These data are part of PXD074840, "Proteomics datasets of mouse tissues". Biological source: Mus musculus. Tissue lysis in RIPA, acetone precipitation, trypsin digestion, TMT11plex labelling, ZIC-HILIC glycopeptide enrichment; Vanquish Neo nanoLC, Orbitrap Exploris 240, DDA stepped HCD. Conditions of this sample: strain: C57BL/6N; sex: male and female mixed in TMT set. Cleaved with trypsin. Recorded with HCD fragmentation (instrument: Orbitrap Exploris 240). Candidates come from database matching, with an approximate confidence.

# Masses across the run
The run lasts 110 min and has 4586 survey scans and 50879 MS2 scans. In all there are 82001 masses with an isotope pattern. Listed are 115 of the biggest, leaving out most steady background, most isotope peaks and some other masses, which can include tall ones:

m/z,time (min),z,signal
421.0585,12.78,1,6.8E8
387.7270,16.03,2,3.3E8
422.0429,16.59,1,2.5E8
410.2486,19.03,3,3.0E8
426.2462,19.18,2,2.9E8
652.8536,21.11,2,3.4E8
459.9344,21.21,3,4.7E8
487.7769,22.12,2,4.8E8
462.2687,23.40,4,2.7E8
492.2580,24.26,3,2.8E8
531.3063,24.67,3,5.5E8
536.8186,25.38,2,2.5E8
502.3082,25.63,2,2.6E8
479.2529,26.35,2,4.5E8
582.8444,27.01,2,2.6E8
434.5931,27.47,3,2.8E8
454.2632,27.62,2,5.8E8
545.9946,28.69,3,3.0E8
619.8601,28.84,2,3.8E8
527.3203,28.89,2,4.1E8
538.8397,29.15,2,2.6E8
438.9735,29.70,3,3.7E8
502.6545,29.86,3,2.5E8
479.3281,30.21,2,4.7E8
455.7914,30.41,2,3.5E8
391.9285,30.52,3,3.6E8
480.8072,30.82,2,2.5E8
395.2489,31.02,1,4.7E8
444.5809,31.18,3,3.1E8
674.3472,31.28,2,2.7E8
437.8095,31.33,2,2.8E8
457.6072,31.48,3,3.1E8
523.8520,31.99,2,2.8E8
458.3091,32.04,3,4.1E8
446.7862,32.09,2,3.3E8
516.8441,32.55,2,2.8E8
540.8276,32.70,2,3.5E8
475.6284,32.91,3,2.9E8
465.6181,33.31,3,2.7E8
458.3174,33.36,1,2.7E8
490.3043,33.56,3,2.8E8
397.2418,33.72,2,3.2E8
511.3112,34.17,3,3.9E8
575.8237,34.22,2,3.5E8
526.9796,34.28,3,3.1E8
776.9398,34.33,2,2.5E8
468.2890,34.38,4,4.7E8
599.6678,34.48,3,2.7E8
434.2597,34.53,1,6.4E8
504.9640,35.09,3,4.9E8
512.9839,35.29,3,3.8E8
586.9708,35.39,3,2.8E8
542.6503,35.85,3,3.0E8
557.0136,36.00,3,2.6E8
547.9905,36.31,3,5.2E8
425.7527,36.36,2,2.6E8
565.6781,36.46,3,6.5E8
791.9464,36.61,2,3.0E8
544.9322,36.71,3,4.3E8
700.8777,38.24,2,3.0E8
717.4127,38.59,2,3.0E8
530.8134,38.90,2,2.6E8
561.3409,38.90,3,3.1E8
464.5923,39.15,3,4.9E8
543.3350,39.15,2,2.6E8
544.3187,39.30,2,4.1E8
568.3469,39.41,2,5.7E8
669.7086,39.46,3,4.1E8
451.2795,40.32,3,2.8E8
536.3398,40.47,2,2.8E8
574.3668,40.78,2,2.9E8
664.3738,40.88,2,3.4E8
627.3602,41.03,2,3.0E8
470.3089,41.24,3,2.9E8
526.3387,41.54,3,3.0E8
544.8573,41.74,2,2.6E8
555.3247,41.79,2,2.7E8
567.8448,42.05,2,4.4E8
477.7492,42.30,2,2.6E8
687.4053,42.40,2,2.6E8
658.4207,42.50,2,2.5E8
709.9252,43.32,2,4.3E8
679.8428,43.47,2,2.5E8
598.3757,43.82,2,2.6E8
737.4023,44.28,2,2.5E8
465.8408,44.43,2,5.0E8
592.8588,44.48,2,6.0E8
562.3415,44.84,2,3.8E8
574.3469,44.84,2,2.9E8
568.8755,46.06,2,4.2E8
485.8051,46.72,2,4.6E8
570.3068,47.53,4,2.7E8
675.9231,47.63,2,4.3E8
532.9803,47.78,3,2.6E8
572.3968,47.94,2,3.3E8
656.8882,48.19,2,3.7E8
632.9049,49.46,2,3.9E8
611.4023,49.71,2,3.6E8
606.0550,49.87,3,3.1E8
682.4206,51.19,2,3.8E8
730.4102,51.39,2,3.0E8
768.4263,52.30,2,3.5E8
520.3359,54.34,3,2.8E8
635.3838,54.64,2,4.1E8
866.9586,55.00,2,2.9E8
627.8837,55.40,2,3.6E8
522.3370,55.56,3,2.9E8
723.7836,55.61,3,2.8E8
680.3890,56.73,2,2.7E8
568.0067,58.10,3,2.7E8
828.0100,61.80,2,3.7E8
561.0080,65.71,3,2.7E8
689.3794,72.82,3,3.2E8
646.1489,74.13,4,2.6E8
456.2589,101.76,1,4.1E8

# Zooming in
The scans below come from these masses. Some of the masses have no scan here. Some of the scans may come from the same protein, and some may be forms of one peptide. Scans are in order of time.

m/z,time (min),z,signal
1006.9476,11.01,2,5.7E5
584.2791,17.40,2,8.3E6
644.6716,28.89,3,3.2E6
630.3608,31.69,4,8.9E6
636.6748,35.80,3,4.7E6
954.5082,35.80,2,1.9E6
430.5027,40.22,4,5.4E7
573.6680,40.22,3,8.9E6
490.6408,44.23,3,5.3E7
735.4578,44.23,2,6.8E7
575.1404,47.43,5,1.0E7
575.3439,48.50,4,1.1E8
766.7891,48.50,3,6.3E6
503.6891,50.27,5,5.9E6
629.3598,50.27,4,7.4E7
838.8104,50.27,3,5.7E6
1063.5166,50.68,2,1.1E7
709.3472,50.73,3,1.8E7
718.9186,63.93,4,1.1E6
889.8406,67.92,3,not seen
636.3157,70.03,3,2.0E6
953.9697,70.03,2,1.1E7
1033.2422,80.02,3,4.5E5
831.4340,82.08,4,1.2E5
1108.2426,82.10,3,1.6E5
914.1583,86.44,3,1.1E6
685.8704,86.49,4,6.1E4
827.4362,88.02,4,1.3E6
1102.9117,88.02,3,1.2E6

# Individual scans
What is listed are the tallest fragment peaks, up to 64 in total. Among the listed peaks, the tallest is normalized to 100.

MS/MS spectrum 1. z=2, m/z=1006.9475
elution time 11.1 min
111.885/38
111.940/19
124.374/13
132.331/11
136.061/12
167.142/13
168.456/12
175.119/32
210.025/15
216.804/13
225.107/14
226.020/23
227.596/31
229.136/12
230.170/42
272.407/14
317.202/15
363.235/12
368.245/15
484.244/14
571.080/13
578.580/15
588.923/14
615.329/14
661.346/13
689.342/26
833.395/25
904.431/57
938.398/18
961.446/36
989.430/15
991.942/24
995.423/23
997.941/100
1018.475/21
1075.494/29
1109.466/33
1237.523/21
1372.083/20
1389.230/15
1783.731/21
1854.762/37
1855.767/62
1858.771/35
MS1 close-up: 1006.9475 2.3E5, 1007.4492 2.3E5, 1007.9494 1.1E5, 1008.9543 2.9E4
Best candidate: [TMT6plex]-SGGGGGSSGAGGGPSC[Carbamidomethyl]GTSSSR
Confidence: very likely, 90%
Source protein: Signal peptidase complex subunit 2 (Spcs2, Q9CYN2)
Annotated peaks:
  175.12 y1
  230.17 tag ion
  317.20 b1
  661.35 a7
  689.34 b7
  833.40 b9
  904.43 b10
  938.40 y9
  961.45 b11
  995.42 y10
  997.94 prec-H2O^2
  1018.48 b12
  1075.49 b13
  1109.47 y12
  1237.52 y14

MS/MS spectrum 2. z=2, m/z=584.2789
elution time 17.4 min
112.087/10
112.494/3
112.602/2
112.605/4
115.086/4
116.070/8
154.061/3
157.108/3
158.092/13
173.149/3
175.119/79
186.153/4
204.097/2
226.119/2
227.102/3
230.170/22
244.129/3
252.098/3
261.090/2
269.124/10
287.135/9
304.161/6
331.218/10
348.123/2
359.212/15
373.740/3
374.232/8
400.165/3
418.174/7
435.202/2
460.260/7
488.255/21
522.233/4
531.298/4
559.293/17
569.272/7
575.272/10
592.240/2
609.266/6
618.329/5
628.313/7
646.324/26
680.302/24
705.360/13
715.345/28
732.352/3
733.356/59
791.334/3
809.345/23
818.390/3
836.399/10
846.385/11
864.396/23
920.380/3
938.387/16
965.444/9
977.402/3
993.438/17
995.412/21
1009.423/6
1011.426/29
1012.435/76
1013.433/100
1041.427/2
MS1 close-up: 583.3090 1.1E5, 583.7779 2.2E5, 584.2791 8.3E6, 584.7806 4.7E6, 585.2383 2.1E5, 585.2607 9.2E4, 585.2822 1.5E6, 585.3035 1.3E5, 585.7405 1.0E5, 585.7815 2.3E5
Best candidate: [TMT6plex]-EEASSMER
Confidence: near certain, 99%
Source protein: Major urinary protein 20 (Mup20, Q5FW60)
Annotated peaks:
  112.09 immonium R-NH3
  157.11 y1-H2O
  158.09 y1-NH3
  175.12 y1
  230.17 tag ion
  261.09 internal ME
  287.14 y2-NH3
  304.16 y2
  331.22 a1
  348.12 internal SME
  359.21 b1
  418.17 y3-NH3
  435.20 y3
  460.26 a2
  488.26 b2
  522.23 y4
  531.30 a3
  559.29 b3
  575.27 prec-H2O^2
  592.24 y5-NH3
  609.27 y5
  618.33 a4
  628.31 b4-H2O
  646.32 b4
  680.30 y6
  705.36 a5
  715.35 b5-H2O
  733.36 b5
  791.33 y7-H2O
  809.35 y7
  836.40 a6
  846.39 b6-H2O
  864.40 b6
  965.44 a7
  993.44 b7

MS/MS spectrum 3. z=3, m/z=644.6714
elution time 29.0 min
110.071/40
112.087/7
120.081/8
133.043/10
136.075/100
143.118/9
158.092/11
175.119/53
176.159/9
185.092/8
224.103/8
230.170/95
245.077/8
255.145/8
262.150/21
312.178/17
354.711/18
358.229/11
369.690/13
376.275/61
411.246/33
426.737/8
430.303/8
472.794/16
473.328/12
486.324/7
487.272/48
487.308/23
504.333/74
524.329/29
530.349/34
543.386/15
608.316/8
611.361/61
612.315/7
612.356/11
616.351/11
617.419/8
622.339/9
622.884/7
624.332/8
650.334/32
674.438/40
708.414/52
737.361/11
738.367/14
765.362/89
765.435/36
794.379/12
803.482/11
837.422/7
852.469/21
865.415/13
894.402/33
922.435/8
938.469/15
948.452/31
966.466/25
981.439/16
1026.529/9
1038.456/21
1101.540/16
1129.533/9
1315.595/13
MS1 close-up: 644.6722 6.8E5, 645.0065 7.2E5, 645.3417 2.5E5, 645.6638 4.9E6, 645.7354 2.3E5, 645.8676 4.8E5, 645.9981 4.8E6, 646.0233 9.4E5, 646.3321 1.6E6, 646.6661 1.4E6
Best candidate: RPQPEEGATYEGIQK[TMT6plex]
Confidence: near certain, 99%
Source protein: Cytosolic 10-formyltetrahydrofolate dehydrogenase (Aldh1l1, Q8R0Y6)
Annotated peaks:
  112.09 immonium R-NH3
  136.08 immonium Y
  230.17 tag ion
  376.28 y1
  486.32 y2-H2O
  487.31 y2-NH3
  504.33 y2
  608.32 b5
  617.42 y3
  674.44 y4
  737.36 b6
  794.38 b7
  803.48 y5
  837.42 a8
  865.42 b8
  938.47 a9
  948.45 b9-H2O
  966.47 b9
  1101.54 a10
  1129.53 b10
  1315.60 b12

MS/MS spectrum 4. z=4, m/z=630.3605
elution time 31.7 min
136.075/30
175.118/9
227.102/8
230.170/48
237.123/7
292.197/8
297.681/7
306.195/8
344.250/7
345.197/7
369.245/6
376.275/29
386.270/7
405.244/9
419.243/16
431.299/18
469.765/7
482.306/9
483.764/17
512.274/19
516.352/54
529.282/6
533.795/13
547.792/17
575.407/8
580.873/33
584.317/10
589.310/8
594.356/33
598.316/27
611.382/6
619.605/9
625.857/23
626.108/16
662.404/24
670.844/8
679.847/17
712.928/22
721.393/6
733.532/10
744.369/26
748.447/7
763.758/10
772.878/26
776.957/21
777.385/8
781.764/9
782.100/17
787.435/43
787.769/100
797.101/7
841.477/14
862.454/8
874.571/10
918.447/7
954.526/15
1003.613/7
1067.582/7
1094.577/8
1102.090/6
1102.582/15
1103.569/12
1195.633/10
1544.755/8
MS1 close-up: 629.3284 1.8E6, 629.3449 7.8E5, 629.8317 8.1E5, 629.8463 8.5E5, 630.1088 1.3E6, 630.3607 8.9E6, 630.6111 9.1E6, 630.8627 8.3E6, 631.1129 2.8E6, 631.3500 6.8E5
Best candidate: [TMT6plex]-RPQPEEGATYEGIQK[TMT6plex]K[TMT6plex]
Confidence: near certain, 99%
Source protein: Cytosolic 10-formyltetrahydrofolate dehydrogenase (Aldh1l1, Q8R0Y6)
Annotated peaks:
  136.08 immonium Y
  227.10 internal PE
  230.17 tag ion
  297.68 b3-NH3^2
  306.20 b3^2
  376.28 y1
  386.27 b1
  419.24 b5^2
  431.30 y3^2
  483.76 b6^2
  512.27 b7^2
  516.35 y5^2
  547.79 b8^2
  580.87 y6^2
  589.31 b9-H2O^2
  594.36 b3-NH3
  598.32 b9^2
  611.38 b3
  625.86 prec-H2O^4
  626.11 prec-NH3^4
  662.40 y7^2
  670.84 b10-H2O^2
  679.85 b10^2
  712.93 y8^2
  733.53 y2
  744.37 b11^2
  748.45 y9^2
  772.88 b12^2
  776.96 y10^2
  841.48 y11^2
  954.53 y13^2
  1094.58 b8
  1195.63 b9
  1544.76 b12

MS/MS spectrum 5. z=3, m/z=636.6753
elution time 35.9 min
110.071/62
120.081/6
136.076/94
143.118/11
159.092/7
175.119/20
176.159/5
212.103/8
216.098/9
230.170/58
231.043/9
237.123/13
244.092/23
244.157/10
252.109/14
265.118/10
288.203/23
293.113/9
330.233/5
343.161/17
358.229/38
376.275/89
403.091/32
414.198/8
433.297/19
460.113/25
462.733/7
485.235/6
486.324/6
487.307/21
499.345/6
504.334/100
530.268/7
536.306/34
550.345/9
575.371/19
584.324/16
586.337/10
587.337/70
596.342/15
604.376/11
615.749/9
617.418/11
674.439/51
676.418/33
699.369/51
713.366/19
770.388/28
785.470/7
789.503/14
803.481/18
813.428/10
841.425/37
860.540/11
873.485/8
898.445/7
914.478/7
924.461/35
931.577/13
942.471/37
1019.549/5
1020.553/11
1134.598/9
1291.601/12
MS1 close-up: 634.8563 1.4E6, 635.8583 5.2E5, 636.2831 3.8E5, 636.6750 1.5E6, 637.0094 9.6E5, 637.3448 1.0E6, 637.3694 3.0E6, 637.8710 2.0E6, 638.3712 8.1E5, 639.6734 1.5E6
Against scan 3, the neutral mass is about 23.99 Da lighter. The peaks in common include that scan's y1, y2, y3, y4 and y5. Shifted by that mass: that scan's b5 to 584.32 (b3 here), b6 to 713.37 (b4 here), b7 to 770.39 (b5 here), b8 to 841.43 (b6 here), b9 to 942.47 (b7 here).
Best candidate: [TMT6plex]-QPEEGATYEGIQK[TMT6plex]
Confidence: near certain, 99%
Source protein: Cytosolic 10-formyltetrahydrofolate dehydrogenase (Aldh1l1, Q8R0Y6) (or a close relative)
Annotated peaks:
  136.08 immonium Y
  230.17 tag ion
  237.12 internal TY-CO
  244.16 y2-NH3^2
  265.12 internal TY
  293.11 internal YE
  330.23 a1
  358.23 b1
  376.28 y1
  486.32 y2-H2O
  487.31 y2-NH3
  504.33 y2
  584.32 b3
  617.42 y3
  674.44 y4
  713.37 b4
  770.39 b5
  785.47 y5-H2O
  803.48 y5
  813.43 a6
  841.43 b6
  914.48 a7
  924.46 b7-H2O
  942.47 b7
  1291.60 b10

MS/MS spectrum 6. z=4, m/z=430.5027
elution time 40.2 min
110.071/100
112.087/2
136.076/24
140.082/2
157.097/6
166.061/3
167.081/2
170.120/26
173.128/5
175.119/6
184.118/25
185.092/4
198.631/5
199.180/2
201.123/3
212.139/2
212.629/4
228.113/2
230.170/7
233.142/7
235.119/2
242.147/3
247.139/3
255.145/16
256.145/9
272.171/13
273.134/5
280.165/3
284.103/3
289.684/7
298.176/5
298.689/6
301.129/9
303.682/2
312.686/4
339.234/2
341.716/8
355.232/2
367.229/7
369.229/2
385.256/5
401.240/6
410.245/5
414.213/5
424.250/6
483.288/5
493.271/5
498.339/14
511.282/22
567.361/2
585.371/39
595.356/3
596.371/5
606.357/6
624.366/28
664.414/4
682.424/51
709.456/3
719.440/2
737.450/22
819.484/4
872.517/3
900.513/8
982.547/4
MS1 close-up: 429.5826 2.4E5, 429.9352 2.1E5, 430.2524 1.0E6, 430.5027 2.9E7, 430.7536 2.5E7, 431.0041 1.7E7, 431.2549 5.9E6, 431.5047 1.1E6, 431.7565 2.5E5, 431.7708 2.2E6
Best candidate: [TMT6plex]-HGSIIYHPSLLPR
Confidence: near certain, 99%
Source protein: Cytosolic 10-formyltetrahydrofolate dehydrogenase (Aldh1l1, Q8R0Y6) (or a close relative)
Annotated peaks:
  110.07 immonium H
  112.09 immonium R-NH3
  136.08 immonium Y
  157.10 internal PS-CO
  167.08 internal PS-H2O
  173.13 internal SI-CO
  175.12 y1
  184.12 b1^2
  185.09 internal PS
  201.12 internal SI
  212.63 b2^2
  230.17 tag ion
  235.12 internal HP
  247.14 b3-H2O^2
  255.15 y2-NH3
  256.15 b3^2
  272.17 y2
  273.13 internal YH-CO
  280.17 internal PSL-H2O
  298.18 internal PSL
  301.13 internal YH
  303.68 b4-H2O^2
  312.69 b4^2
  339.23 a1
  341.72 y6^2
  367.23 b1
  369.23 b5^2
  385.26 y3
  401.24 y7-H2O^2
  410.25 y7^2
  414.21 internal IYH
  424.25 b2
  493.27 b3-H2O
  498.34 y4
  511.28 b3
  567.36 y5-H2O
  585.37 y5
  596.37 a4
  606.36 b4-H2O
  624.37 b4
  664.41 y6-H2O
  682.42 y6
  709.46 a5
  719.44 b5-H2O
  737.45 b5
  819.48 y7
  872.52 a6
  900.51 b6
  982.55 y8

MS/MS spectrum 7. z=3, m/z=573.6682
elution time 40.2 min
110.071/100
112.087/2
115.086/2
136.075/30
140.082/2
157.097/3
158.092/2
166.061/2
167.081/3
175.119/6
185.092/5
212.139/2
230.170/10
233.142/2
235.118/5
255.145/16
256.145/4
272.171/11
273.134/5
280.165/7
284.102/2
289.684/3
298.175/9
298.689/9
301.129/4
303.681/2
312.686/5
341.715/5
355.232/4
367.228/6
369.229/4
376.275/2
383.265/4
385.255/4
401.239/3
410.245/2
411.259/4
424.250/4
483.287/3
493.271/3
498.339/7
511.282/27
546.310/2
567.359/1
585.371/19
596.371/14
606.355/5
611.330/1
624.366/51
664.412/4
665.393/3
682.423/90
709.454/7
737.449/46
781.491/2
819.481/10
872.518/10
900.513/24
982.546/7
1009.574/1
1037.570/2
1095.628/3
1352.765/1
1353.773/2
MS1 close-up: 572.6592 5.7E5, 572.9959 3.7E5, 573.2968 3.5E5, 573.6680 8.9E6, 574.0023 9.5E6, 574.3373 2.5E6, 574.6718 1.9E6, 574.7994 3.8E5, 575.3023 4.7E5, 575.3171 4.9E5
Same neutral mass as scan 6, in a different charge state and at about the same time. Recurring here: scan 6's y3, y4, y5, y6, y6^2, y7, y7^2 and y8.
Best candidate: [TMT6plex]-HGSIIYHPSLLPR
Confidence: near certain, 99%
Source protein: Cytosolic 10-formyltetrahydrofolate dehydrogenase (Aldh1l1, Q8R0Y6) (or a close relative)
Annotated peaks:
  110.07 immonium H
  112.09 immonium R-NH3
  136.08 immonium Y
  157.10 internal PS-CO
  158.09 y1-NH3
  167.08 internal PS-H2O
  175.12 y1
  185.09 internal PS
  230.17 tag ion
  235.12 internal HP
  255.15 y2-NH3
  256.15 b3^2
  272.17 y2
  273.13 internal YH-CO
  280.17 internal PSL-H2O
  298.18 internal PSL
  301.13 internal YH
  303.68 b4-H2O^2
  312.69 b4^2
  341.72 y6^2
  367.23 b1
  369.23 b5^2
  385.26 y3
  401.24 y7-H2O^2
  410.25 y7^2
  411.26 internal PSLL
  424.25 b2
  483.29 a3
  493.27 b3-H2O
  498.34 y4
  511.28 b3
  567.36 y5-H2O
  585.37 y5
  596.37 a4
  606.36 b4-H2O
  611.33 b9^2
  624.37 b4
  664.41 y6-H2O
  665.39 y6-NH3
  682.42 y6
  709.45 a5
  737.45 b5
  819.48 y7
  872.52 a6
  900.51 b6
  982.55 y8
  1009.57 a7
  1037.57 b7
  1095.63 y9
  1352.77 y12
  1353.77 y12 13C

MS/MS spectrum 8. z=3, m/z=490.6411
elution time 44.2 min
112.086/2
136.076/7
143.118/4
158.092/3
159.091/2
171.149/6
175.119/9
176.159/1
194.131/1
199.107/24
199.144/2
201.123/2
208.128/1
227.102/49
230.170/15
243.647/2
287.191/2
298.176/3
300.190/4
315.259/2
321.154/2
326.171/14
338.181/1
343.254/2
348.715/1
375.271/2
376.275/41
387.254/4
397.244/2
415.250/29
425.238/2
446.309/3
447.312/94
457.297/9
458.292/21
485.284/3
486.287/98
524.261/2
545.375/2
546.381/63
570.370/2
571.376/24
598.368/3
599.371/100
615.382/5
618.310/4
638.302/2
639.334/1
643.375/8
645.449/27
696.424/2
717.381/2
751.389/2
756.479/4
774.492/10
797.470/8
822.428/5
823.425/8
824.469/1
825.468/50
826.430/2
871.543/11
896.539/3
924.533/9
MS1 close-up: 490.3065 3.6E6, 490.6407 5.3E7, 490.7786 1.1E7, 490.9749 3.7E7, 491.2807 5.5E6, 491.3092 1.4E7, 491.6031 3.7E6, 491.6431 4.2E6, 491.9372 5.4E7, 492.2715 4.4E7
Best candidate: [TMT6plex]-GQALPEVVAK[TMT6plex]
Confidence: near certain, 99%
Source protein: Cytosolic 10-formyltetrahydrofolate dehydrogenase (Aldh1l1, Q8R0Y6)
Annotated peaks:
  171.15 internal VV-CO
  199.11 internal PE-CO
  199.14 internal VV
  227.10 internal PE
  230.17 tag ion
  287.19 b1
  326.17 internal PEV
  376.28 y1
  387.25 a2
  397.24 b2-H2O
  415.25 b2
  425.24 internal PEVV
  447.31 y2
  458.29 a3
  486.29 b3
  546.38 y3
  571.38 a4
  599.37 b4
  645.45 y4
  696.42 b5
  756.48 y5-H2O
  774.49 y5
  797.47 a6
  825.47 b6
  871.54 y6
  896.54 a7
  924.53 b7

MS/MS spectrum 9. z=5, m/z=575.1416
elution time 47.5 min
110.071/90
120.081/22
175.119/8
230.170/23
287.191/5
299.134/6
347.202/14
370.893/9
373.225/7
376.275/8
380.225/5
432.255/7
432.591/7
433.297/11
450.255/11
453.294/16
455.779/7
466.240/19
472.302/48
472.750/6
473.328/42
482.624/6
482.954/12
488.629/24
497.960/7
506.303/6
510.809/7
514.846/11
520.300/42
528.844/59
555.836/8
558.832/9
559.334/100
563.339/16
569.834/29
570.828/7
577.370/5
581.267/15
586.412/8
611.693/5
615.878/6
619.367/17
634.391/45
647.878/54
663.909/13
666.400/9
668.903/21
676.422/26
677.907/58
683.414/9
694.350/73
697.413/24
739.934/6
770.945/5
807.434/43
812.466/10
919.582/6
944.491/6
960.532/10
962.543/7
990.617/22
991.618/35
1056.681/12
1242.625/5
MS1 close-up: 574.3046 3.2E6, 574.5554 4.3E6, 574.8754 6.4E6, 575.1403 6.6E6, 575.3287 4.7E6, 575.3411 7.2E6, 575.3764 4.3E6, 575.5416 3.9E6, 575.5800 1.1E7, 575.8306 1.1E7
Best candidate: [TMT6plex]-K[TMT6plex]EGHEVVGVFTIPDK[TMT6plex]DGK[TMT6plex]
Confidence: near certain, 99%
Source protein: Cytosolic 10-formyltetrahydrofolate dehydrogenase (Aldh1l1, Q8R0Y6)
Annotated peaks:
  110.07 immonium H
  120.08 immonium F
  230.17 tag ion
  347.20 b5^3
  373.23 y6^3
  376.28 y1
  380.23 b6^3
  432.26 b8^3
  432.59 b8^3 13C
  433.30 y2
  453.29 y4^2
  455.78 b4^2
  510.81 y5^2
  520.30 b5^2
  559.33 y6^2
  569.83 b6^2
  615.88 y7^2
  619.37 b7^2
  647.88 b8^2
  666.40 y8^2
  697.41 b9^2
  739.93 y9^2
  770.95 b10^2
  812.47 b11-H2O^2
Likely co-fragmented peptide: [TMT6plex]-LK[TMT6plex]NEIPNSHILDQYR, 4+, precursor 575.33. Ions: y1 175.12, y3 466.24, y4 581.27, y5 694.35, y6 807.43, y7 944.49, b5 1056.68, y10 1242.63

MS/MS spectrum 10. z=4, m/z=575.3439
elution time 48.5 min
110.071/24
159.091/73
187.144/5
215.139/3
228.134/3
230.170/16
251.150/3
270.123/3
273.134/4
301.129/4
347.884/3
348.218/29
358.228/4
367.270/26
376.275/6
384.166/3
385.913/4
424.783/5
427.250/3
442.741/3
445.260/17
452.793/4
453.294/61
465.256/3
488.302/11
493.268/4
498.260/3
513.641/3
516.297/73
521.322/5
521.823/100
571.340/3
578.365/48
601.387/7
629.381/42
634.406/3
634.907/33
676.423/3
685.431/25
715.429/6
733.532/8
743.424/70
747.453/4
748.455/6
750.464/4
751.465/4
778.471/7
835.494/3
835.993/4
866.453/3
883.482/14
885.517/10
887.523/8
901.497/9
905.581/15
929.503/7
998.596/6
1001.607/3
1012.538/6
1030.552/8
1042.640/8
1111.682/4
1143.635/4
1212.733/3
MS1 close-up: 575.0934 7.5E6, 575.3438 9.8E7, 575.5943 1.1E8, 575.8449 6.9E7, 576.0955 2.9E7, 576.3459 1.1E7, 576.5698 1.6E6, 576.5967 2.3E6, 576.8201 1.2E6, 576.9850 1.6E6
Best candidate: [TMT6plex]-GASAINWTLIHGDK[TMT6plex]K[TMT6plex]
Confidence: near certain, 99%
Source protein: Cytosolic 10-formyltetrahydrofolate dehydrogenase (Aldh1l1, Q8R0Y6)
Annotated peaks:
  110.07 immonium H
  159.09 immonium W
  187.14 internal TL-CO
  215.14 internal TL
  228.13 internal IN
  230.17 tag ion
  251.15 internal IH
  273.13 internal NW-CO
  301.13 internal NW
  348.22 y5^3
  358.23 b2
  367.27 y2^2
  376.28 y1
  385.91 y6^3
  424.78 y3^2
  427.25 b3-H2O
  445.26 b3
  453.29 y4^2
  488.30 a4
  516.30 b4
  521.82 y5^2
  578.37 y6^2
  601.39 a5
  629.38 b5
  634.91 y7^2
  676.42 y8-H2O^2
  685.43 y8^2
  715.43 a6
  733.53 y2
  743.42 b6
  778.47 y9^2
  835.49 y10^2
  835.99 y10^2 13C
  905.58 y4
  929.50 b7
  1012.54 b8-H2O
  1030.55 b8
  1042.64 y5
  1143.64 b9

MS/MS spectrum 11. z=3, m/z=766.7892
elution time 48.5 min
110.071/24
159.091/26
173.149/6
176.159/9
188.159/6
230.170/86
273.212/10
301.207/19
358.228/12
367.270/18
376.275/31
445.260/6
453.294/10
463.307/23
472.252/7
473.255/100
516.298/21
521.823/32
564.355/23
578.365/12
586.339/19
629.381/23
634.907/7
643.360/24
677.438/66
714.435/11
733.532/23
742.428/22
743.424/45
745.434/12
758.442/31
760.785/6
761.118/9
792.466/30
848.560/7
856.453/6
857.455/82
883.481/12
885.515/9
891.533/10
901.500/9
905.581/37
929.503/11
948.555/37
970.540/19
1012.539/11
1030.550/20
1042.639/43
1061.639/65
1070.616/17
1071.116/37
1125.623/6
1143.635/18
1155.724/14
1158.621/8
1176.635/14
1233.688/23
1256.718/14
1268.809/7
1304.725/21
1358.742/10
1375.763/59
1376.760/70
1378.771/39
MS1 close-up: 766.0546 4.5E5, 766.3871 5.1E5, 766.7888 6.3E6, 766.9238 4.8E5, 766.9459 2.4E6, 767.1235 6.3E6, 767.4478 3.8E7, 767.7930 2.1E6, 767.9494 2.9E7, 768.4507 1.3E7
The same neutral mass as scan 10, at another charge and at about the same time. The peaks in common include that scan's y2, y2^2, y4, y4^2, y5, y5^2, y6^2 and y7^2.
Best candidate: [TMT6plex]-GASAINWTLIHGDK[TMT6plex]K[TMT6plex]
Confidence: near certain, 99%
Source protein: Cytosolic 10-formyltetrahydrofolate dehydrogenase (Aldh1l1, Q8R0Y6)
Annotated peaks:
  110.07 immonium H
  159.09 immonium W
  230.17 tag ion
  358.23 b2
  367.27 y2^2
  376.28 y1
  445.26 b3
  453.29 y4^2
  516.30 b4
  521.82 y5^2
  578.37 y6^2
  629.38 b5
  634.91 y7^2
  733.53 y2
  743.42 b6
  760.79 prec-H2O^3
  761.12 prec-NH3^3
  848.56 y3
  905.58 y4
  929.50 b7
  1012.54 b8-H2O
  1030.55 b8
  1042.64 y5
  1125.62 b9-H2O
  1143.64 b9
  1155.72 y6
  1256.72 b10
  1268.81 y7
  1375.76 b11-H2O
  1376.76 b11-NH3
Likely co-fragmented peptide: [TMT6plex]-AGDLGVDLTSK[TMT6plex], 2+, precursor 767.45. Ions: y2 463.31, b3 473.26, y3 564.36, b4 586.34, b5 643.36, y4 677.44, b6 742.43, y5 792.47, b7 857.46, y6 891.53, y7 948.56, b8 970.54, y8 1061.64, b10 1158.62, y10 1233.69

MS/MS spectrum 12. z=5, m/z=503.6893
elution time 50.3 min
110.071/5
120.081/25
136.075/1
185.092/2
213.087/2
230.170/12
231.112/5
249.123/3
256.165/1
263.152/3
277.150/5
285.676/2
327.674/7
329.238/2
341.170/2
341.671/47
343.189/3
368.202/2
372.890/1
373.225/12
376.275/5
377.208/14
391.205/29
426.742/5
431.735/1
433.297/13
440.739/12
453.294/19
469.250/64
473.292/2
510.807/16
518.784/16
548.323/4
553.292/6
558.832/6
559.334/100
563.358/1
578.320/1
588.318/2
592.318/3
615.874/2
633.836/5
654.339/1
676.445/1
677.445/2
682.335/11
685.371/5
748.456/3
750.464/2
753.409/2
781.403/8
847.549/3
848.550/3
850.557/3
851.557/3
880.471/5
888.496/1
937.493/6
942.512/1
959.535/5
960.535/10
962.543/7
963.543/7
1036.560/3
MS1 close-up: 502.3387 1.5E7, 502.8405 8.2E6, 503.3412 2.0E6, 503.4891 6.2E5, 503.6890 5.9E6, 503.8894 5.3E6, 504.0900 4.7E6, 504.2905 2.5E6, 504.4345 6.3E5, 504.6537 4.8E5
Relative to scan 9, this peptide measures about 357.26 Da lighter. Shared peaks include that scan's y1, y2, y4^2, y5^2, y6^2, y6^3 and y7^2. Shifted by that mass, divided by the ion's charge: that scan's b4^2 to 277.15 (b3^2 here), b5^2 to 341.67 (b4^2 here), b6^2 to 391.21 (b5^2 here), b7^2 to 440.74 (b6^2 here), b8^2 to 469.25 (b7^2 here).
Best candidate: [TMT6plex]-EGHEVVGVFTIPDK[TMT6plex]DGK[TMT6plex]
Confidence: near certain, 99%
Source protein: Cytosolic 10-formyltetrahydrofolate dehydrogenase (Aldh1l1, Q8R0Y6)
Annotated peaks:
  110.07 immonium H
  120.08 immonium F
  185.09 internal PD-CO
  213.09 internal PD
  230.17 tag ion
  231.11 internal FT-H2O
  249.12 internal FT
  256.17 internal VVG
  277.15 b3^2
  341.67 b4^2
  373.23 y6^3
  376.28 y1
  391.21 b5^2
  431.74 b6-H2O^2
  433.30 y2
  440.74 b6^2
  453.29 y4^2
  469.25 b7^2
  473.29 internal DK[TMT6plex]
  510.81 y5^2
  518.78 b8^2
  548.32 y3
  553.29 b3
  559.33 y6^2
  588.32 internal DK[TMT6plex]D
  592.32 b9^2
  615.87 y7^2
  633.84 b10-H2O^2
  654.34 a4
  682.34 b4
  685.37 internal PDK[TMT6plex]D
  753.41 a5
  781.40 b5
  880.47 b6
  937.49 b7
  1036.56 b8

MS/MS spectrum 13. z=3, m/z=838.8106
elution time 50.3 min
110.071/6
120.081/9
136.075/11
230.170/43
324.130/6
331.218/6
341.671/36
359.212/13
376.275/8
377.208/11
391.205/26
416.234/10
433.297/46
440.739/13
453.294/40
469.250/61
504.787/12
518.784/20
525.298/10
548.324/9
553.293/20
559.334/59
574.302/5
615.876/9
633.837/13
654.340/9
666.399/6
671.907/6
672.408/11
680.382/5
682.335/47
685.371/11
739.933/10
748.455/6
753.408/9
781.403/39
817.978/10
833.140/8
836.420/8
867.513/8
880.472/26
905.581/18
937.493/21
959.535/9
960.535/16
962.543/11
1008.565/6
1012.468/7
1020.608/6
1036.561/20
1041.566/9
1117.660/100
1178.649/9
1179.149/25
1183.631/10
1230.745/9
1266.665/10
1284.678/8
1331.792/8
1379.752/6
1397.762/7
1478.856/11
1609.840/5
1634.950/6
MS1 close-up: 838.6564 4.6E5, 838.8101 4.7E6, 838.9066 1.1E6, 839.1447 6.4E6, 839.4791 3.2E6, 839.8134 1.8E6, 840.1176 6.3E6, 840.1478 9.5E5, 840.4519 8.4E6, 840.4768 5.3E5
The same neutral mass as scan 12, at another charge and at about the same time. The peaks in common include that scan's b8, b8^2, y1, y2, y3, y4^2, y6^2 and y7^2.
Best candidate: [TMT6plex]-EGHEVVGVFTIPDK[TMT6plex]DGK[TMT6plex]
Confidence: near certain, 99%
Source protein: Cytosolic 10-formyltetrahydrofolate dehydrogenase (Aldh1l1, Q8R0Y6)
Annotated peaks:
  110.07 immonium H
  120.08 immonium F
  230.17 tag ion
  324.13 internal GHE
  331.22 a1
  341.67 b4^2
  359.21 b1
  376.28 y1
  391.21 b5^2
  416.23 b2
  433.30 y2
  440.74 b6^2
  453.29 y4^2
  469.25 b7^2
  518.78 b8^2
  525.30 a3
  548.32 y3
  553.29 b3
  559.33 y6^2
  615.88 y7^2
  633.84 b10-H2O^2
  654.34 a4
  666.40 y8^2
  682.34 b4
  685.37 internal PDK[TMT6plex]D
  739.93 y9^2
  753.41 a5
  781.40 b5
  817.98 y11^2
  833.14 prec-NH3^3
  867.51 y12^2
  880.47 b6
  905.58 y4
  937.49 b7
  1008.57 a8
  1020.61 y5
  1036.56 b8
  1041.57 b15^2
  1117.66 y6
  1183.63 b9
  1230.75 y7
  1266.67 b10-H2O
  1284.68 b10
  1331.79 y8
  1379.75 b11-H2O
  1397.76 b11
  1478.86 y9
  1609.84 b13
  1634.95 y11

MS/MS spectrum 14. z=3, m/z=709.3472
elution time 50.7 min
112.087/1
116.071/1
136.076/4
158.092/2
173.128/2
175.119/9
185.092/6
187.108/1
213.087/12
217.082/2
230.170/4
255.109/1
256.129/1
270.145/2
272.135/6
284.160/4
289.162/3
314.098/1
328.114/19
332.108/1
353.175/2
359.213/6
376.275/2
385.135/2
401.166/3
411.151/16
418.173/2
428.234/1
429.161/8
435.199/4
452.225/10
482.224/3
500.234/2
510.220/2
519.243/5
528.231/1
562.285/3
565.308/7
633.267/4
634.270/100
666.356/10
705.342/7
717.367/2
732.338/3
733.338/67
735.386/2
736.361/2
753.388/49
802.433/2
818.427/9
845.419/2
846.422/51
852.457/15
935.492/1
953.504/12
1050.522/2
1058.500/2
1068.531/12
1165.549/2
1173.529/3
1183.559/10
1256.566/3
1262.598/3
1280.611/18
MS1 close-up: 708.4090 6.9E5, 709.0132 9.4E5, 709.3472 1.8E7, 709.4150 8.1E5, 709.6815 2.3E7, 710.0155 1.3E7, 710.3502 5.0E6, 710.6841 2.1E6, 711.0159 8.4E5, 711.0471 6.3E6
Best candidate: [TMT6plex]-EC[Carbamidomethyl]DVLPDDTVSTLYNR
Confidence: near certain, 99%
Source protein: Cytosolic 10-formyltetrahydrofolate dehydrogenase (Aldh1l1, Q8R0Y6)
Annotated peaks:
  112.09 immonium R-NH3
  136.08 immonium Y
  158.09 y1-NH3
  175.12 y1
  185.09 internal PD-CO
  187.11 internal VS
  213.09 internal PD
  217.08 internal DT
  230.17 tag ion
  272.14 y2-NH3
  289.16 y2
  314.10 internal DDT-H2O
  328.11 internal PDD
  332.11 internal DDT
  359.21 b1
  429.16 internal PDDT
  435.20 y3-NH3
  452.23 y3
  519.24 b2
  528.23 internal PDDTV
  565.31 y4
  634.27 b3
  666.36 y5
  705.34 a4
  733.34 b4
  736.36 y6-NH3
  753.39 y6
  818.43 a5
  846.42 b5
  852.46 y7
  935.49 y8-H2O
  953.50 y8
  1050.52 y9-H2O
  1058.50 b7
  1068.53 y9
  1165.55 y10-H2O
  1173.53 b8
  1183.56 y10
  1256.57 b9-H2O
  1262.60 y11-H2O
  1280.61 y11

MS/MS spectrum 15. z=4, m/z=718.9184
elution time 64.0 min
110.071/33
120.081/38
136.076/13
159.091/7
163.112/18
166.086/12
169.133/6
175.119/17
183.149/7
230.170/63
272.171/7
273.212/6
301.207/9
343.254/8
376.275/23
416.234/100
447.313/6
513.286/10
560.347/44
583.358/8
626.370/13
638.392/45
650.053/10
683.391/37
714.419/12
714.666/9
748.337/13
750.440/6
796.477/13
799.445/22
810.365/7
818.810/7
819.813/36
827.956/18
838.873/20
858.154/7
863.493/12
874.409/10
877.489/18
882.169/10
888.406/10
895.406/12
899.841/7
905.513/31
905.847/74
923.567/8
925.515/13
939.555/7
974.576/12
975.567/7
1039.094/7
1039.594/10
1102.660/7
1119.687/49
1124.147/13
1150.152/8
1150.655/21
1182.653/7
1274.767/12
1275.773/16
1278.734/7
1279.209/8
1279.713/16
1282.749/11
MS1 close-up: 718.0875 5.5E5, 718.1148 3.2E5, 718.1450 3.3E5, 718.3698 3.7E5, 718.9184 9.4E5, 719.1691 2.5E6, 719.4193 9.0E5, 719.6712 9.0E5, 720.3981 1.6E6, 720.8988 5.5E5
Best candidate: [TMT6plex]-ADPLGLEAEK[TMT6plex]DGVPVFK[TMT6plex]FPR
Confidence: near certain, 99%
Source protein: Cytosolic 10-formyltetrahydrofolate dehydrogenase (Aldh1l1, Q8R0Y6)
Annotated peaks:
  120.08 immonium F
  175.12 y1
  230.17 tag ion
  272.17 y2
  273.21 a1
  301.21 b1
  416.23 b2
  513.29 b3
  560.35 y7^2
  583.36 y11^3
  626.37 b4
  638.39 y9^2
  650.05 y13^3
  683.39 b5
  714.42 prec-H2O^4
  714.67 prec-NH3^4
  796.48 b6
  799.45 b11^2
  818.81 b17^3
  819.81 y18^3
  827.96 b12^2
  858.15 y19^3
  877.49 b13^2
  923.57 y5
  925.52 b7
  974.58 y13^2
  1039.09 y14^2
  1039.59 y14^2 13C
  1102.66 y7-NH3
  1119.69 y7
  1124.15 y16^2
  1275.77 y9

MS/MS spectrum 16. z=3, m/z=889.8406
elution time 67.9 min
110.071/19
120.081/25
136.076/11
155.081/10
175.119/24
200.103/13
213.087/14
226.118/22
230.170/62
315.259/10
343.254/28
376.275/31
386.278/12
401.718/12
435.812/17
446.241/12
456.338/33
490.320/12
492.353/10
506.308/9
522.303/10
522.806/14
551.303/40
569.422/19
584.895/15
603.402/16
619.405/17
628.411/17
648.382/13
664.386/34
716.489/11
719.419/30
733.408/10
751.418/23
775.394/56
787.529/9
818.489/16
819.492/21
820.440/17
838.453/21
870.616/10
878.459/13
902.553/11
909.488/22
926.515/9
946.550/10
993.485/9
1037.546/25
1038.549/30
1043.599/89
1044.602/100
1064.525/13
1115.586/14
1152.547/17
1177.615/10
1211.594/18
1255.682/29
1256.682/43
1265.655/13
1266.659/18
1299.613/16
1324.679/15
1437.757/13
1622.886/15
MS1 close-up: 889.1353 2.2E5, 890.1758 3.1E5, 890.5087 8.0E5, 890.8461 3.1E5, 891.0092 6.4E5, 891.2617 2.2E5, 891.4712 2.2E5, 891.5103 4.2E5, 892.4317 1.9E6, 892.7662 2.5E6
Best candidate: [TMT6plex]-K[TMT6plex]IAVIGQSLFGQEVYC[Carbamidomethyl]QLR
Confidence: very likely, 90%
Source protein: Cytosolic 10-formyltetrahydrofolate dehydrogenase (Aldh1l1, Q8R0Y6)
Annotated peaks:
  120.08 immonium F
  136.08 immonium Y
  175.12 y1
  230.17 tag ion
  386.28 b3^2
  435.81 b4^2
  492.35 b5^2
  584.90 b7^2
  619.41 b8-H2O^2
  628.41 b8^2
  870.62 b4
  1152.55 y9
  1299.61 y10

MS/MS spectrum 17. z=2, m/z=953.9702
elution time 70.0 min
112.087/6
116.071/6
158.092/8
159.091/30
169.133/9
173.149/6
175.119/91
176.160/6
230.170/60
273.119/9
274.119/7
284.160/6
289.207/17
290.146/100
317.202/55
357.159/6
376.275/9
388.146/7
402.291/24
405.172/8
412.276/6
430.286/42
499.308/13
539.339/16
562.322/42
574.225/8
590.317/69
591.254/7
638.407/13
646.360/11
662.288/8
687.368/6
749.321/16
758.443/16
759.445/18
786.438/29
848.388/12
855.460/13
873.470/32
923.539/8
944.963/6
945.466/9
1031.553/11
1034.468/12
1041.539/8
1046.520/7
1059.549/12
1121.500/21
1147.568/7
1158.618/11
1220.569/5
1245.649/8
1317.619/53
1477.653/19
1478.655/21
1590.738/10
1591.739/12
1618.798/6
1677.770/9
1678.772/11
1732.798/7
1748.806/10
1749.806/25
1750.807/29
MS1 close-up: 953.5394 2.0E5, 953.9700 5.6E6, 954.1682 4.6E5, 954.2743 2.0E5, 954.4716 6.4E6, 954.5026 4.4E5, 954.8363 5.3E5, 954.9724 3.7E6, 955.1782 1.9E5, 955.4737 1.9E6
Best candidate: [TMT6plex]-SLC[Carbamidomethyl]PVSWVSAWDDR
Confidence: near certain, 99%
Source protein: Cytochrome c oxidase subunit 6B1 (Cox6b1, P56391)
Annotated peaks:
  112.09 immonium R-NH3
  158.09 y1-NH3
  159.09 immonium W
  175.12 y1
  230.17 tag ion
  273.12 y2-NH3
  274.12 internal SW
  284.16 internal PVS
  289.21 a1
  290.15 y2
  317.20 b1
  357.16 internal C[Carbamidomethyl]PV
  388.15 y3-NH3
  402.29 a2
  405.17 y3
  412.28 b2-H2O
  430.29 b2
  562.32 a3
  574.23 y4-NH3
  590.32 b3
  591.25 y4
  662.29 y5
  687.37 b4
  749.32 y6
  758.44 a5
  786.44 b5
  848.39 y7
  855.46 b6-H2O
  873.47 b6
  944.96 prec-H2O^2
  945.47 prec-H2O^2 13C
  1031.55 a7
  1034.47 y8
  1041.54 b7-H2O
  1059.55 b7
  1121.50 y9
  1158.62 b8
  1220.57 y10
  1245.65 b9
  1317.62 y11
  1477.65 y12
  1478.66 y12 13C
  1590.74 y13
  1591.74 y13 13C

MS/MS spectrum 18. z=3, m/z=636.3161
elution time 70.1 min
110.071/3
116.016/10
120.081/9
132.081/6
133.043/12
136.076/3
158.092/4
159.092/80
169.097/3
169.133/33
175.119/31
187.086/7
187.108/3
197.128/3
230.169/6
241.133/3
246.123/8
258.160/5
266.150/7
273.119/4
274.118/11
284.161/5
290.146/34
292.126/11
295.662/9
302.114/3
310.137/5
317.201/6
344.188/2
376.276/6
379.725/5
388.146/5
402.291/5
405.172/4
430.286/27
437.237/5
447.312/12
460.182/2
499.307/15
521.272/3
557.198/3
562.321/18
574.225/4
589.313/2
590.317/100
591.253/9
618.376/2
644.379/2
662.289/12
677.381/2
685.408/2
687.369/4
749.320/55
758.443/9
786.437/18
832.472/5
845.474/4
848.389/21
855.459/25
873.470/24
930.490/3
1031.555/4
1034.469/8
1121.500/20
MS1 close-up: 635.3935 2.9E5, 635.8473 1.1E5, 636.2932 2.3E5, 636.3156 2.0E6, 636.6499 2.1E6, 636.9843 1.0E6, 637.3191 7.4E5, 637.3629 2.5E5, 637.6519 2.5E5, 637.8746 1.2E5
Same neutral mass as scan 17, at another charge and at about the same time. Recurring here: that scan's y2, y3, y4, y5, y6, y7, y8 and y9.
Best candidate: [TMT6plex]-SLC[Carbamidomethyl]PVSWVSAWDDR
Confidence: near certain, 99%
Source protein: Cytochrome c oxidase subunit 6B1 (Cox6b1, P56391)
Annotated peaks:
  133.04 immonium C(cam)
  158.09 y1-NH3
  159.09 immonium W
  169.10 internal VS-H2O
  169.13 internal PV-CO
  175.12 y1
  187.11 internal VS
  197.13 internal PV
  230.17 tag ion
  246.12 internal SW-CO
  266.15 internal PVS-H2O
  273.12 y2-NH3
  274.12 internal SW
  284.16 internal PVS
  290.15 y2
  302.11 internal WD
  317.20 b1
  388.15 y3-NH3
  402.29 a2
  405.17 y3
  430.29 b2
  460.18 internal SAWD
  562.32 a3
  574.23 y4-NH3
  590.32 b3
  591.25 y4
  662.29 y5
  687.37 b4
  749.32 y6
  758.44 a5
  786.44 b5
  845.47 a6
  848.39 y7
  855.46 b6-H2O
  873.47 b6
  1034.47 y8
  1121.50 y9

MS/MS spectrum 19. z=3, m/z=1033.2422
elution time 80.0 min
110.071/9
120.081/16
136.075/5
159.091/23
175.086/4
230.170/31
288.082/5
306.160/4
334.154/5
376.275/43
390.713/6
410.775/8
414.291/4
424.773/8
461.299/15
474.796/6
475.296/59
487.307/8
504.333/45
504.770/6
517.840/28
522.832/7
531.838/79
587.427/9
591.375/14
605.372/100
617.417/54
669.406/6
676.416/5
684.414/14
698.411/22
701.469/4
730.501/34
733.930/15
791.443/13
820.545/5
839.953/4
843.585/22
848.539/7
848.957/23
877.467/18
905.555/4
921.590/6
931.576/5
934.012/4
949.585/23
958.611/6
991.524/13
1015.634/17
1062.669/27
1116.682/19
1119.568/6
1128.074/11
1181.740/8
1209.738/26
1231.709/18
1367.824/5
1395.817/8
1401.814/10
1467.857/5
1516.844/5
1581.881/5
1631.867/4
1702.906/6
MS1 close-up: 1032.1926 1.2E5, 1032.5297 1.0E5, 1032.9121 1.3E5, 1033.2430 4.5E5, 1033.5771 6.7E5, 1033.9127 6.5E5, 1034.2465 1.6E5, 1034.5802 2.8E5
Best candidate: [TMT6plex]-K[TMT6plex]GGFTIFWADDGLDTGDLLLQK[TMT6plex]
Confidence: near certain, 99%
Source protein: Cytosolic 10-formyltetrahydrofolate dehydrogenase (Aldh1l1, Q8R0Y6)
Annotated peaks:
  120.08 immonium F
  159.09 immonium W
  230.17 tag ion
  288.08 internal DDG
  306.16 internal FW-CO
  334.15 internal FW
  376.28 y1
  424.77 b4^2
  475.30 b5^2
  487.31 y2-NH3
  504.33 y2
  522.83 b6-H2O^2
  531.84 b6^2
  587.43 b1
  605.37 b7^2
  617.42 y3
  698.41 b8^2
  701.47 b3
  730.50 y4
  733.93 b9^2
  791.44 b10^2
  820.55 a4
  839.95 b11-H2O^2
  843.59 y5
  848.54 b4
  848.96 b11^2
  877.47 b12^2
  921.59 a5
  931.58 b5-H2O
  934.01 b13^2
  949.59 b5
  958.61 y6
  991.52 b14^2
  1015.63 y7
  1062.67 b6
  1116.68 y8
  1119.57 b17-NH3^2
  1128.07 b17^2
  1181.74 a7
  1209.74 b7
  1231.71 y9
  1367.82 a8
  1395.82 b8
  1401.81 y11
  1516.84 y12
  1581.88 b10
  1631.87 y13
  1702.91 y14

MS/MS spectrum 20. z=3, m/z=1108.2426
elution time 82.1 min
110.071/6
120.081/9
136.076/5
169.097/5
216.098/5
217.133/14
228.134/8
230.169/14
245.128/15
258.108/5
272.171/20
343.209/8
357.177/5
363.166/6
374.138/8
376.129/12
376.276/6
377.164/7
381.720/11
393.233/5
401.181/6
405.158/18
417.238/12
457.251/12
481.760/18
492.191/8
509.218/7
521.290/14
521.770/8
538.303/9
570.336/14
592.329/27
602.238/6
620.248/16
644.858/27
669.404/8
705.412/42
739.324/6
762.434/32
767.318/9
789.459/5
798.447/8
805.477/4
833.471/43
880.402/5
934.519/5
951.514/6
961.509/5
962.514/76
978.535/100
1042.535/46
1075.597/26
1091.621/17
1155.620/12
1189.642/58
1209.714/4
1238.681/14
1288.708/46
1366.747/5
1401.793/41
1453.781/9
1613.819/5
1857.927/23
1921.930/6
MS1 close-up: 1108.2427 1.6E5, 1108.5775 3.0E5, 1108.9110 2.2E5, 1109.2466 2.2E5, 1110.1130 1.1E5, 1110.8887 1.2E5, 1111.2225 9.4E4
Best candidate: [TMT6plex]-YQALGAELNVLPFC[Carbamidomethyl]SQFIPM[Oxidation]EVINAPR
Confidence: near certain, 99%
Source protein: Cytosolic 10-formyltetrahydrofolate dehydrogenase (Aldh1l1, Q8R0Y6)
Annotated peaks:
  120.08 immonium F
  136.08 immonium Y
  169.10 internal AP
  216.10 internal SQ
  217.13 internal PF-CO
  228.13 internal LN
  230.17 tag ion
  245.13 internal PF
  258.11 internal GAE
  272.17 y2
  343.21 y3
  357.18 internal ELN
  363.17 internal SQF
  374.14 internal PM[Oxidation]E
  376.13 internal C[Carbamidomethyl]SQ
  393.23 b1
  405.16 internal PFC[Carbamidomethyl]
  457.25 y4
  492.19 internal PFC[Carbamidomethyl]S
  521.29 b2
  521.77 y9^2
  570.34 y5
  592.33 b3
  620.25 internal PFC[Carbamidomethyl]SQ
  669.40 y6
  705.41 b4
  762.43 b5
  767.32 internal PFC[Carbamidomethyl]SQF
  798.45 y7
  805.48 a6
  833.47 b6
  934.52 a7
  962.51 b7
  978.54 y9-CH4SO
  1042.54 y9
  1075.60 b8
  1091.62 y10-CH4SO
  1155.62 y10
  1189.64 b9
  1238.68 y11-CH4SO
  1288.71 b10
  1366.75 y12-CH4SO
  1401.79 b11
  1453.78 y13-CH4SO
  1613.82 y14-CH4SO
  1857.93 y16-CH4SO
  1921.93 y16

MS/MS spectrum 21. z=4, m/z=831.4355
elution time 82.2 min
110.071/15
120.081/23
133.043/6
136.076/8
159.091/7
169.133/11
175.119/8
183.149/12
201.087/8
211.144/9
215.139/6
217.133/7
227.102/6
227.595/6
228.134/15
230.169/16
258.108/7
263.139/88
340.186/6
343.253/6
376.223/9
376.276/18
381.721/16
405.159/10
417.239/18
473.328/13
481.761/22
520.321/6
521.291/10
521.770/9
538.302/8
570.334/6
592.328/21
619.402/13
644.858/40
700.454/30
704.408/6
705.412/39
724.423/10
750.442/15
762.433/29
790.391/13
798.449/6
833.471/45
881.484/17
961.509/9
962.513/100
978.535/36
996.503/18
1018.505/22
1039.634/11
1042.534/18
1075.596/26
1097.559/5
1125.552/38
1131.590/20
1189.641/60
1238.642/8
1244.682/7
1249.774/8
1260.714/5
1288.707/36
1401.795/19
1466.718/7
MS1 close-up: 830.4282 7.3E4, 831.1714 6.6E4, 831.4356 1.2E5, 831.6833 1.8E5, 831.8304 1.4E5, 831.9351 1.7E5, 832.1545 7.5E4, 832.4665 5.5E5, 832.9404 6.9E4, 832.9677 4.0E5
Same neutral mass as scan 20, in a different charge state and at about the same time. Recurring here: that scan's b8, b9, b10, b11, y5, y7, y9 and y9^2.
Best candidate: [TMT6plex]-YQALGAELNVLPFC[Carbamidomethyl]SQFIPM[Oxidation]EVINAPR
Confidence: near certain, 99%
Source protein: Cytosolic 10-formyltetrahydrofolate dehydrogenase (Aldh1l1, Q8R0Y6)
Annotated peaks:
  120.08 immonium F
  133.04 immonium C(cam)
  136.08 immonium Y
  175.12 y1
  183.15 internal LP-CO
  201.09 internal AE
  211.14 internal LP
  228.13 internal LN
  230.17 tag ion
  258.11 internal GAE
  405.16 internal PFC[Carbamidomethyl]
  521.29 b2
  521.77 y9^2
  570.33 y5
  592.33 b3
  705.41 b4
  762.43 b5
  798.45 y7
  833.47 b6
  881.48 y8-CH4SO
  962.51 b7
  978.54 y9-CH4SO
  1042.53 y9
  1075.60 b8
  1189.64 b9
  1260.71 a10
  1288.71 b10
  1401.80 b11

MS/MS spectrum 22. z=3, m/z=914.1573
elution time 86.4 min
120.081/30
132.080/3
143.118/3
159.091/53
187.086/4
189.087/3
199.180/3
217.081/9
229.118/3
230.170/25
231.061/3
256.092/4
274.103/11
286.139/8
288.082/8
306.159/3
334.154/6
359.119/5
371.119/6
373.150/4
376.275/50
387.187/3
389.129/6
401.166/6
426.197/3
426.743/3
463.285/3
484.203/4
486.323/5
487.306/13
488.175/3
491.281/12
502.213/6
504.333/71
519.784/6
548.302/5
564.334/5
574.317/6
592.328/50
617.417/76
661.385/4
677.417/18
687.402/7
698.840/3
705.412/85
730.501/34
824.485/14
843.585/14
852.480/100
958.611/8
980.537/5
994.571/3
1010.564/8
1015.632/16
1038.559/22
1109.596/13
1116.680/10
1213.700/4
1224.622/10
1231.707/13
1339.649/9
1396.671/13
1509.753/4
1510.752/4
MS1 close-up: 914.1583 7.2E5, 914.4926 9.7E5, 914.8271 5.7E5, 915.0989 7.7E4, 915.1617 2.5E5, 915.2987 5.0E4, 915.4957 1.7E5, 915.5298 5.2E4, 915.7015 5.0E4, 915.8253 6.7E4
Relative to scan 19, this peptide measures about 357.25 Da lighter. The peaks in common include scan 19's y2, y3, y4, y5, y6, y7, y8 and y9. Moved by the same mass: scan 19's b4 to 491.28 (b3 here), b5 to 592.33 (b4 here), b6 to 705.41 (b5 here), b7 to 852.48 (b6 here), b8 to 1038.56 (b7 here).
Best candidate: [TMT6plex]-GGFTIFWADDGLDTGDLLLQK[TMT6plex]
Confidence: near certain, 99%
Source protein: Cytosolic 10-formyltetrahydrofolate dehydrogenase (Aldh1l1, Q8R0Y6)
Annotated peaks:
  120.08 immonium F
  159.09 immonium W
  189.09 internal DT-CO
  217.08 internal DT
  229.12 internal LD
  230.17 tag ion
  231.06 internal DD
  256.09 internal DTG-H2O
  274.10 internal DTG
  286.14 internal DGL
  288.08 internal DDG
  306.16 internal FW-CO
  334.15 internal FW
  359.12 internal ADDG
  373.15 internal WAD
  376.28 y1
  387.19 internal GLDT
  389.13 internal DTGD
  401.17 internal DDGL
  463.29 a3
  486.32 y2-H2O
  487.31 y2-NH3
  488.18 internal WADD
  491.28 b3
  504.33 y2
  564.33 a4
  574.32 b4-H2O
  592.33 b4
  617.42 y3
  677.42 a5
  687.40 b5-H2O
  705.41 b5
  730.50 y4
  824.49 a6
  843.59 y5
  852.48 b6
  958.61 y6
  1010.56 a7
  1015.63 y7
  1038.56 b7
  1109.60 b8
  1116.68 y8
  1213.70 y9-H2O
  1224.62 b9
  1231.71 y9
  1339.65 b10
  1396.67 b11
  1509.75 b12
  1510.75 b12 13C

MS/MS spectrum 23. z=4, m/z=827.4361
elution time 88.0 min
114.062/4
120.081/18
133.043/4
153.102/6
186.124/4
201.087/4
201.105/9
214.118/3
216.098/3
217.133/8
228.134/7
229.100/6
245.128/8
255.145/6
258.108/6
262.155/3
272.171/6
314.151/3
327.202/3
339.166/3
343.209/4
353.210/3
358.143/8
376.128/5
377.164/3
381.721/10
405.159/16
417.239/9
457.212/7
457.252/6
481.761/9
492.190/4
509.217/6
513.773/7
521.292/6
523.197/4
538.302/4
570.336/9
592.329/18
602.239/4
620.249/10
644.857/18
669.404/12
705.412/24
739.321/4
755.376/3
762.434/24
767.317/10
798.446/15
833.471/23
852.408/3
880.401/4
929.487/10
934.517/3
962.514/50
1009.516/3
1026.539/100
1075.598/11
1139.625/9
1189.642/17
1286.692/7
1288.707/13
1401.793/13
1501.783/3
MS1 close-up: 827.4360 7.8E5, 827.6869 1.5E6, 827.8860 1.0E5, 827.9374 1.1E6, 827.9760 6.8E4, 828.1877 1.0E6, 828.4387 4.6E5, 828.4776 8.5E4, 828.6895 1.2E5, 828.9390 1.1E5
Relative to scan 20, the neutral mass is about 15.99 Da lighter. Recurring here: that scan's b10, b11, y2, y3, y4, y5, y6 and y7. Shifted by that mass, divided by the ion's charge: scan 20's y9 to 1026.54, y9^2 to 513.77, y10 to 1139.63.
Best candidate: [TMT6plex]-YQALGAELNVLPFC[Carbamidomethyl]SQFIPMEVINAPR
Confidence: near certain, 99%
Source protein: Cytosolic 10-formyltetrahydrofolate dehydrogenase (Aldh1l1, Q8R0Y6)
Annotated peaks:
  120.08 immonium F
  133.04 immonium C(cam)
  186.12 internal NV-CO
  201.09 internal AE
  201.11 internal PM-CO
  214.12 internal NV
  216.10 internal SQ
  217.13 internal PF-CO
  228.13 internal LN
  229.10 internal PM
  245.13 internal PF
  255.15 y2-NH3
  258.11 internal GAE
  272.17 y2
  327.20 internal LNV
  343.21 y3
  358.14 internal PME
  376.13 internal C[Carbamidomethyl]SQ
  405.16 internal PFC[Carbamidomethyl]
  457.21 internal PMEV
  457.25 y4
  492.19 internal PFC[Carbamidomethyl]S
  513.77 y9^2
  521.29 b2
  523.20 internal FC[Carbamidomethyl]SQ
  570.34 y5
  592.33 b3
  620.25 internal PFC[Carbamidomethyl]SQ
  669.40 y6
  705.41 b4
  762.43 b5
  767.32 internal PFC[Carbamidomethyl]SQF
  798.45 y7
  833.47 b6
  929.49 y8
  934.52 a7
  962.51 b7
  1009.52 y9-NH3
  1026.54 y9
  1075.60 b8
  1139.63 y10
  1189.64 b9
  1286.69 y11
  1288.71 b10
  1401.79 b11
  1501.78 y13

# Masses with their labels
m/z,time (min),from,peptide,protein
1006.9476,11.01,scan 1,[TMT6plex]-SGGGGGSSGAGGGPSC[Carbamidomethyl]GTSSSR,Spcs2
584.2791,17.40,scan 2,[TMT6plex]-EEASSMER,Mup20
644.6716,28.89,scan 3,RPQPEEGATYEGIQK[TMT6plex],Aldh1l1
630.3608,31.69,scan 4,[TMT6plex]-RPQPEEGATYEGIQK[TMT6plex]K[TMT6plex],Aldh1l1
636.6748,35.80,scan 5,[TMT6plex]-QPEEGATYEGIQK[TMT6plex],Aldh1l1 (or a close relative)
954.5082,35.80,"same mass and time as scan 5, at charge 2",[TMT6plex]-QPEEGATYEGIQK[TMT6plex],Aldh1l1 (or a close relative)
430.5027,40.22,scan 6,[TMT6plex]-HGSIIYHPSLLPR,Aldh1l1 (or a close relative)
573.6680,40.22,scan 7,[TMT6plex]-HGSIIYHPSLLPR,Aldh1l1 (or a close relative)
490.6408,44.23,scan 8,[TMT6plex]-GQALPEVVAK[TMT6plex],Aldh1l1
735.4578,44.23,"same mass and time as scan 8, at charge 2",[TMT6plex]-GQALPEVVAK[TMT6plex],Aldh1l1
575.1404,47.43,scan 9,[TMT6plex]-K[TMT6plex]EGHEVVGVFTIPDK[TMT6plex]DGK[TMT6plex],Aldh1l1
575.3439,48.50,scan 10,[TMT6plex]-GASAINWTLIHGDK[TMT6plex]K[TMT6plex],Aldh1l1
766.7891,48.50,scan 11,[TMT6plex]-GASAINWTLIHGDK[TMT6plex]K[TMT6plex],Aldh1l1
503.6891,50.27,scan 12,[TMT6plex]-EGHEVVGVFTIPDK[TMT6plex]DGK[TMT6plex],Aldh1l1
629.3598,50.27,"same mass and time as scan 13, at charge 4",[TMT6plex]-EGHEVVGVFTIPDK[TMT6plex]DGK[TMT6plex],Aldh1l1
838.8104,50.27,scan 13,[TMT6plex]-EGHEVVGVFTIPDK[TMT6plex]DGK[TMT6plex],Aldh1l1
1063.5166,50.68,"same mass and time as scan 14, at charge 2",[TMT6plex]-EC[Carbamidomethyl]DVLPDDTVSTLYNR,Aldh1l1
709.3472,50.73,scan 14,[TMT6plex]-EC[Carbamidomethyl]DVLPDDTVSTLYNR,Aldh1l1
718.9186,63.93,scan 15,[TMT6plex]-ADPLGLEAEK[TMT6plex]DGVPVFK[TMT6plex]FPR,Aldh1l1
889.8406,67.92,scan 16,[TMT6plex]-K[TMT6plex]IAVIGQSLFGQEVYC[Carbamidomethyl]QLR,Aldh1l1
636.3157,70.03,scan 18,[TMT6plex]-SLC[Carbamidomethyl]PVSWVSAWDDR,Cox6b1
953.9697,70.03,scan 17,[TMT6plex]-SLC[Carbamidomethyl]PVSWVSAWDDR,Cox6b1
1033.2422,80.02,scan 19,[TMT6plex]-K[TMT6plex]GGFTIFWADDGLDTGDLLLQK[TMT6plex],Aldh1l1
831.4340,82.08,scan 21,[TMT6plex]-YQALGAELNVLPFC[Carbamidomethyl]SQFIPM[Oxidation]EVINAPR,Aldh1l1
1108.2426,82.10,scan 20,[TMT6plex]-YQALGAELNVLPFC[Carbamidomethyl]SQFIPM[Oxidation]EVINAPR,Aldh1l1
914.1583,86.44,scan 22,[TMT6plex]-GGFTIFWADDGLDTGDLLLQK[TMT6plex],Aldh1l1
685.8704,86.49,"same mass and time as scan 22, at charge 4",[TMT6plex]-GGFTIFWADDGLDTGDLLLQK[TMT6plex],Aldh1l1
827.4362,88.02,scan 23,[TMT6plex]-YQALGAELNVLPFC[Carbamidomethyl]SQFIPMEVINAPR,Aldh1l1
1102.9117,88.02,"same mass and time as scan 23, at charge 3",[TMT6plex]-YQALGAELNVLPFC[Carbamidomethyl]SQFIPMEVINAPR,Aldh1l1

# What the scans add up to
- Scans 3, 4, 5, 6, 7, 8, 9, 10, 11, 12, 13, 14, 15, 16, 19, 20, 21, 22 and 23: 14 peptides of Cytosolic 10-formyltetrahydrofolate dehydrogenase (Aldh1l1, Q8R0Y6). These scans cover residues 2-58, 63-112, 115-166 and 191-206 of its 902 residues. 2 of the peptides could also come from a close relative.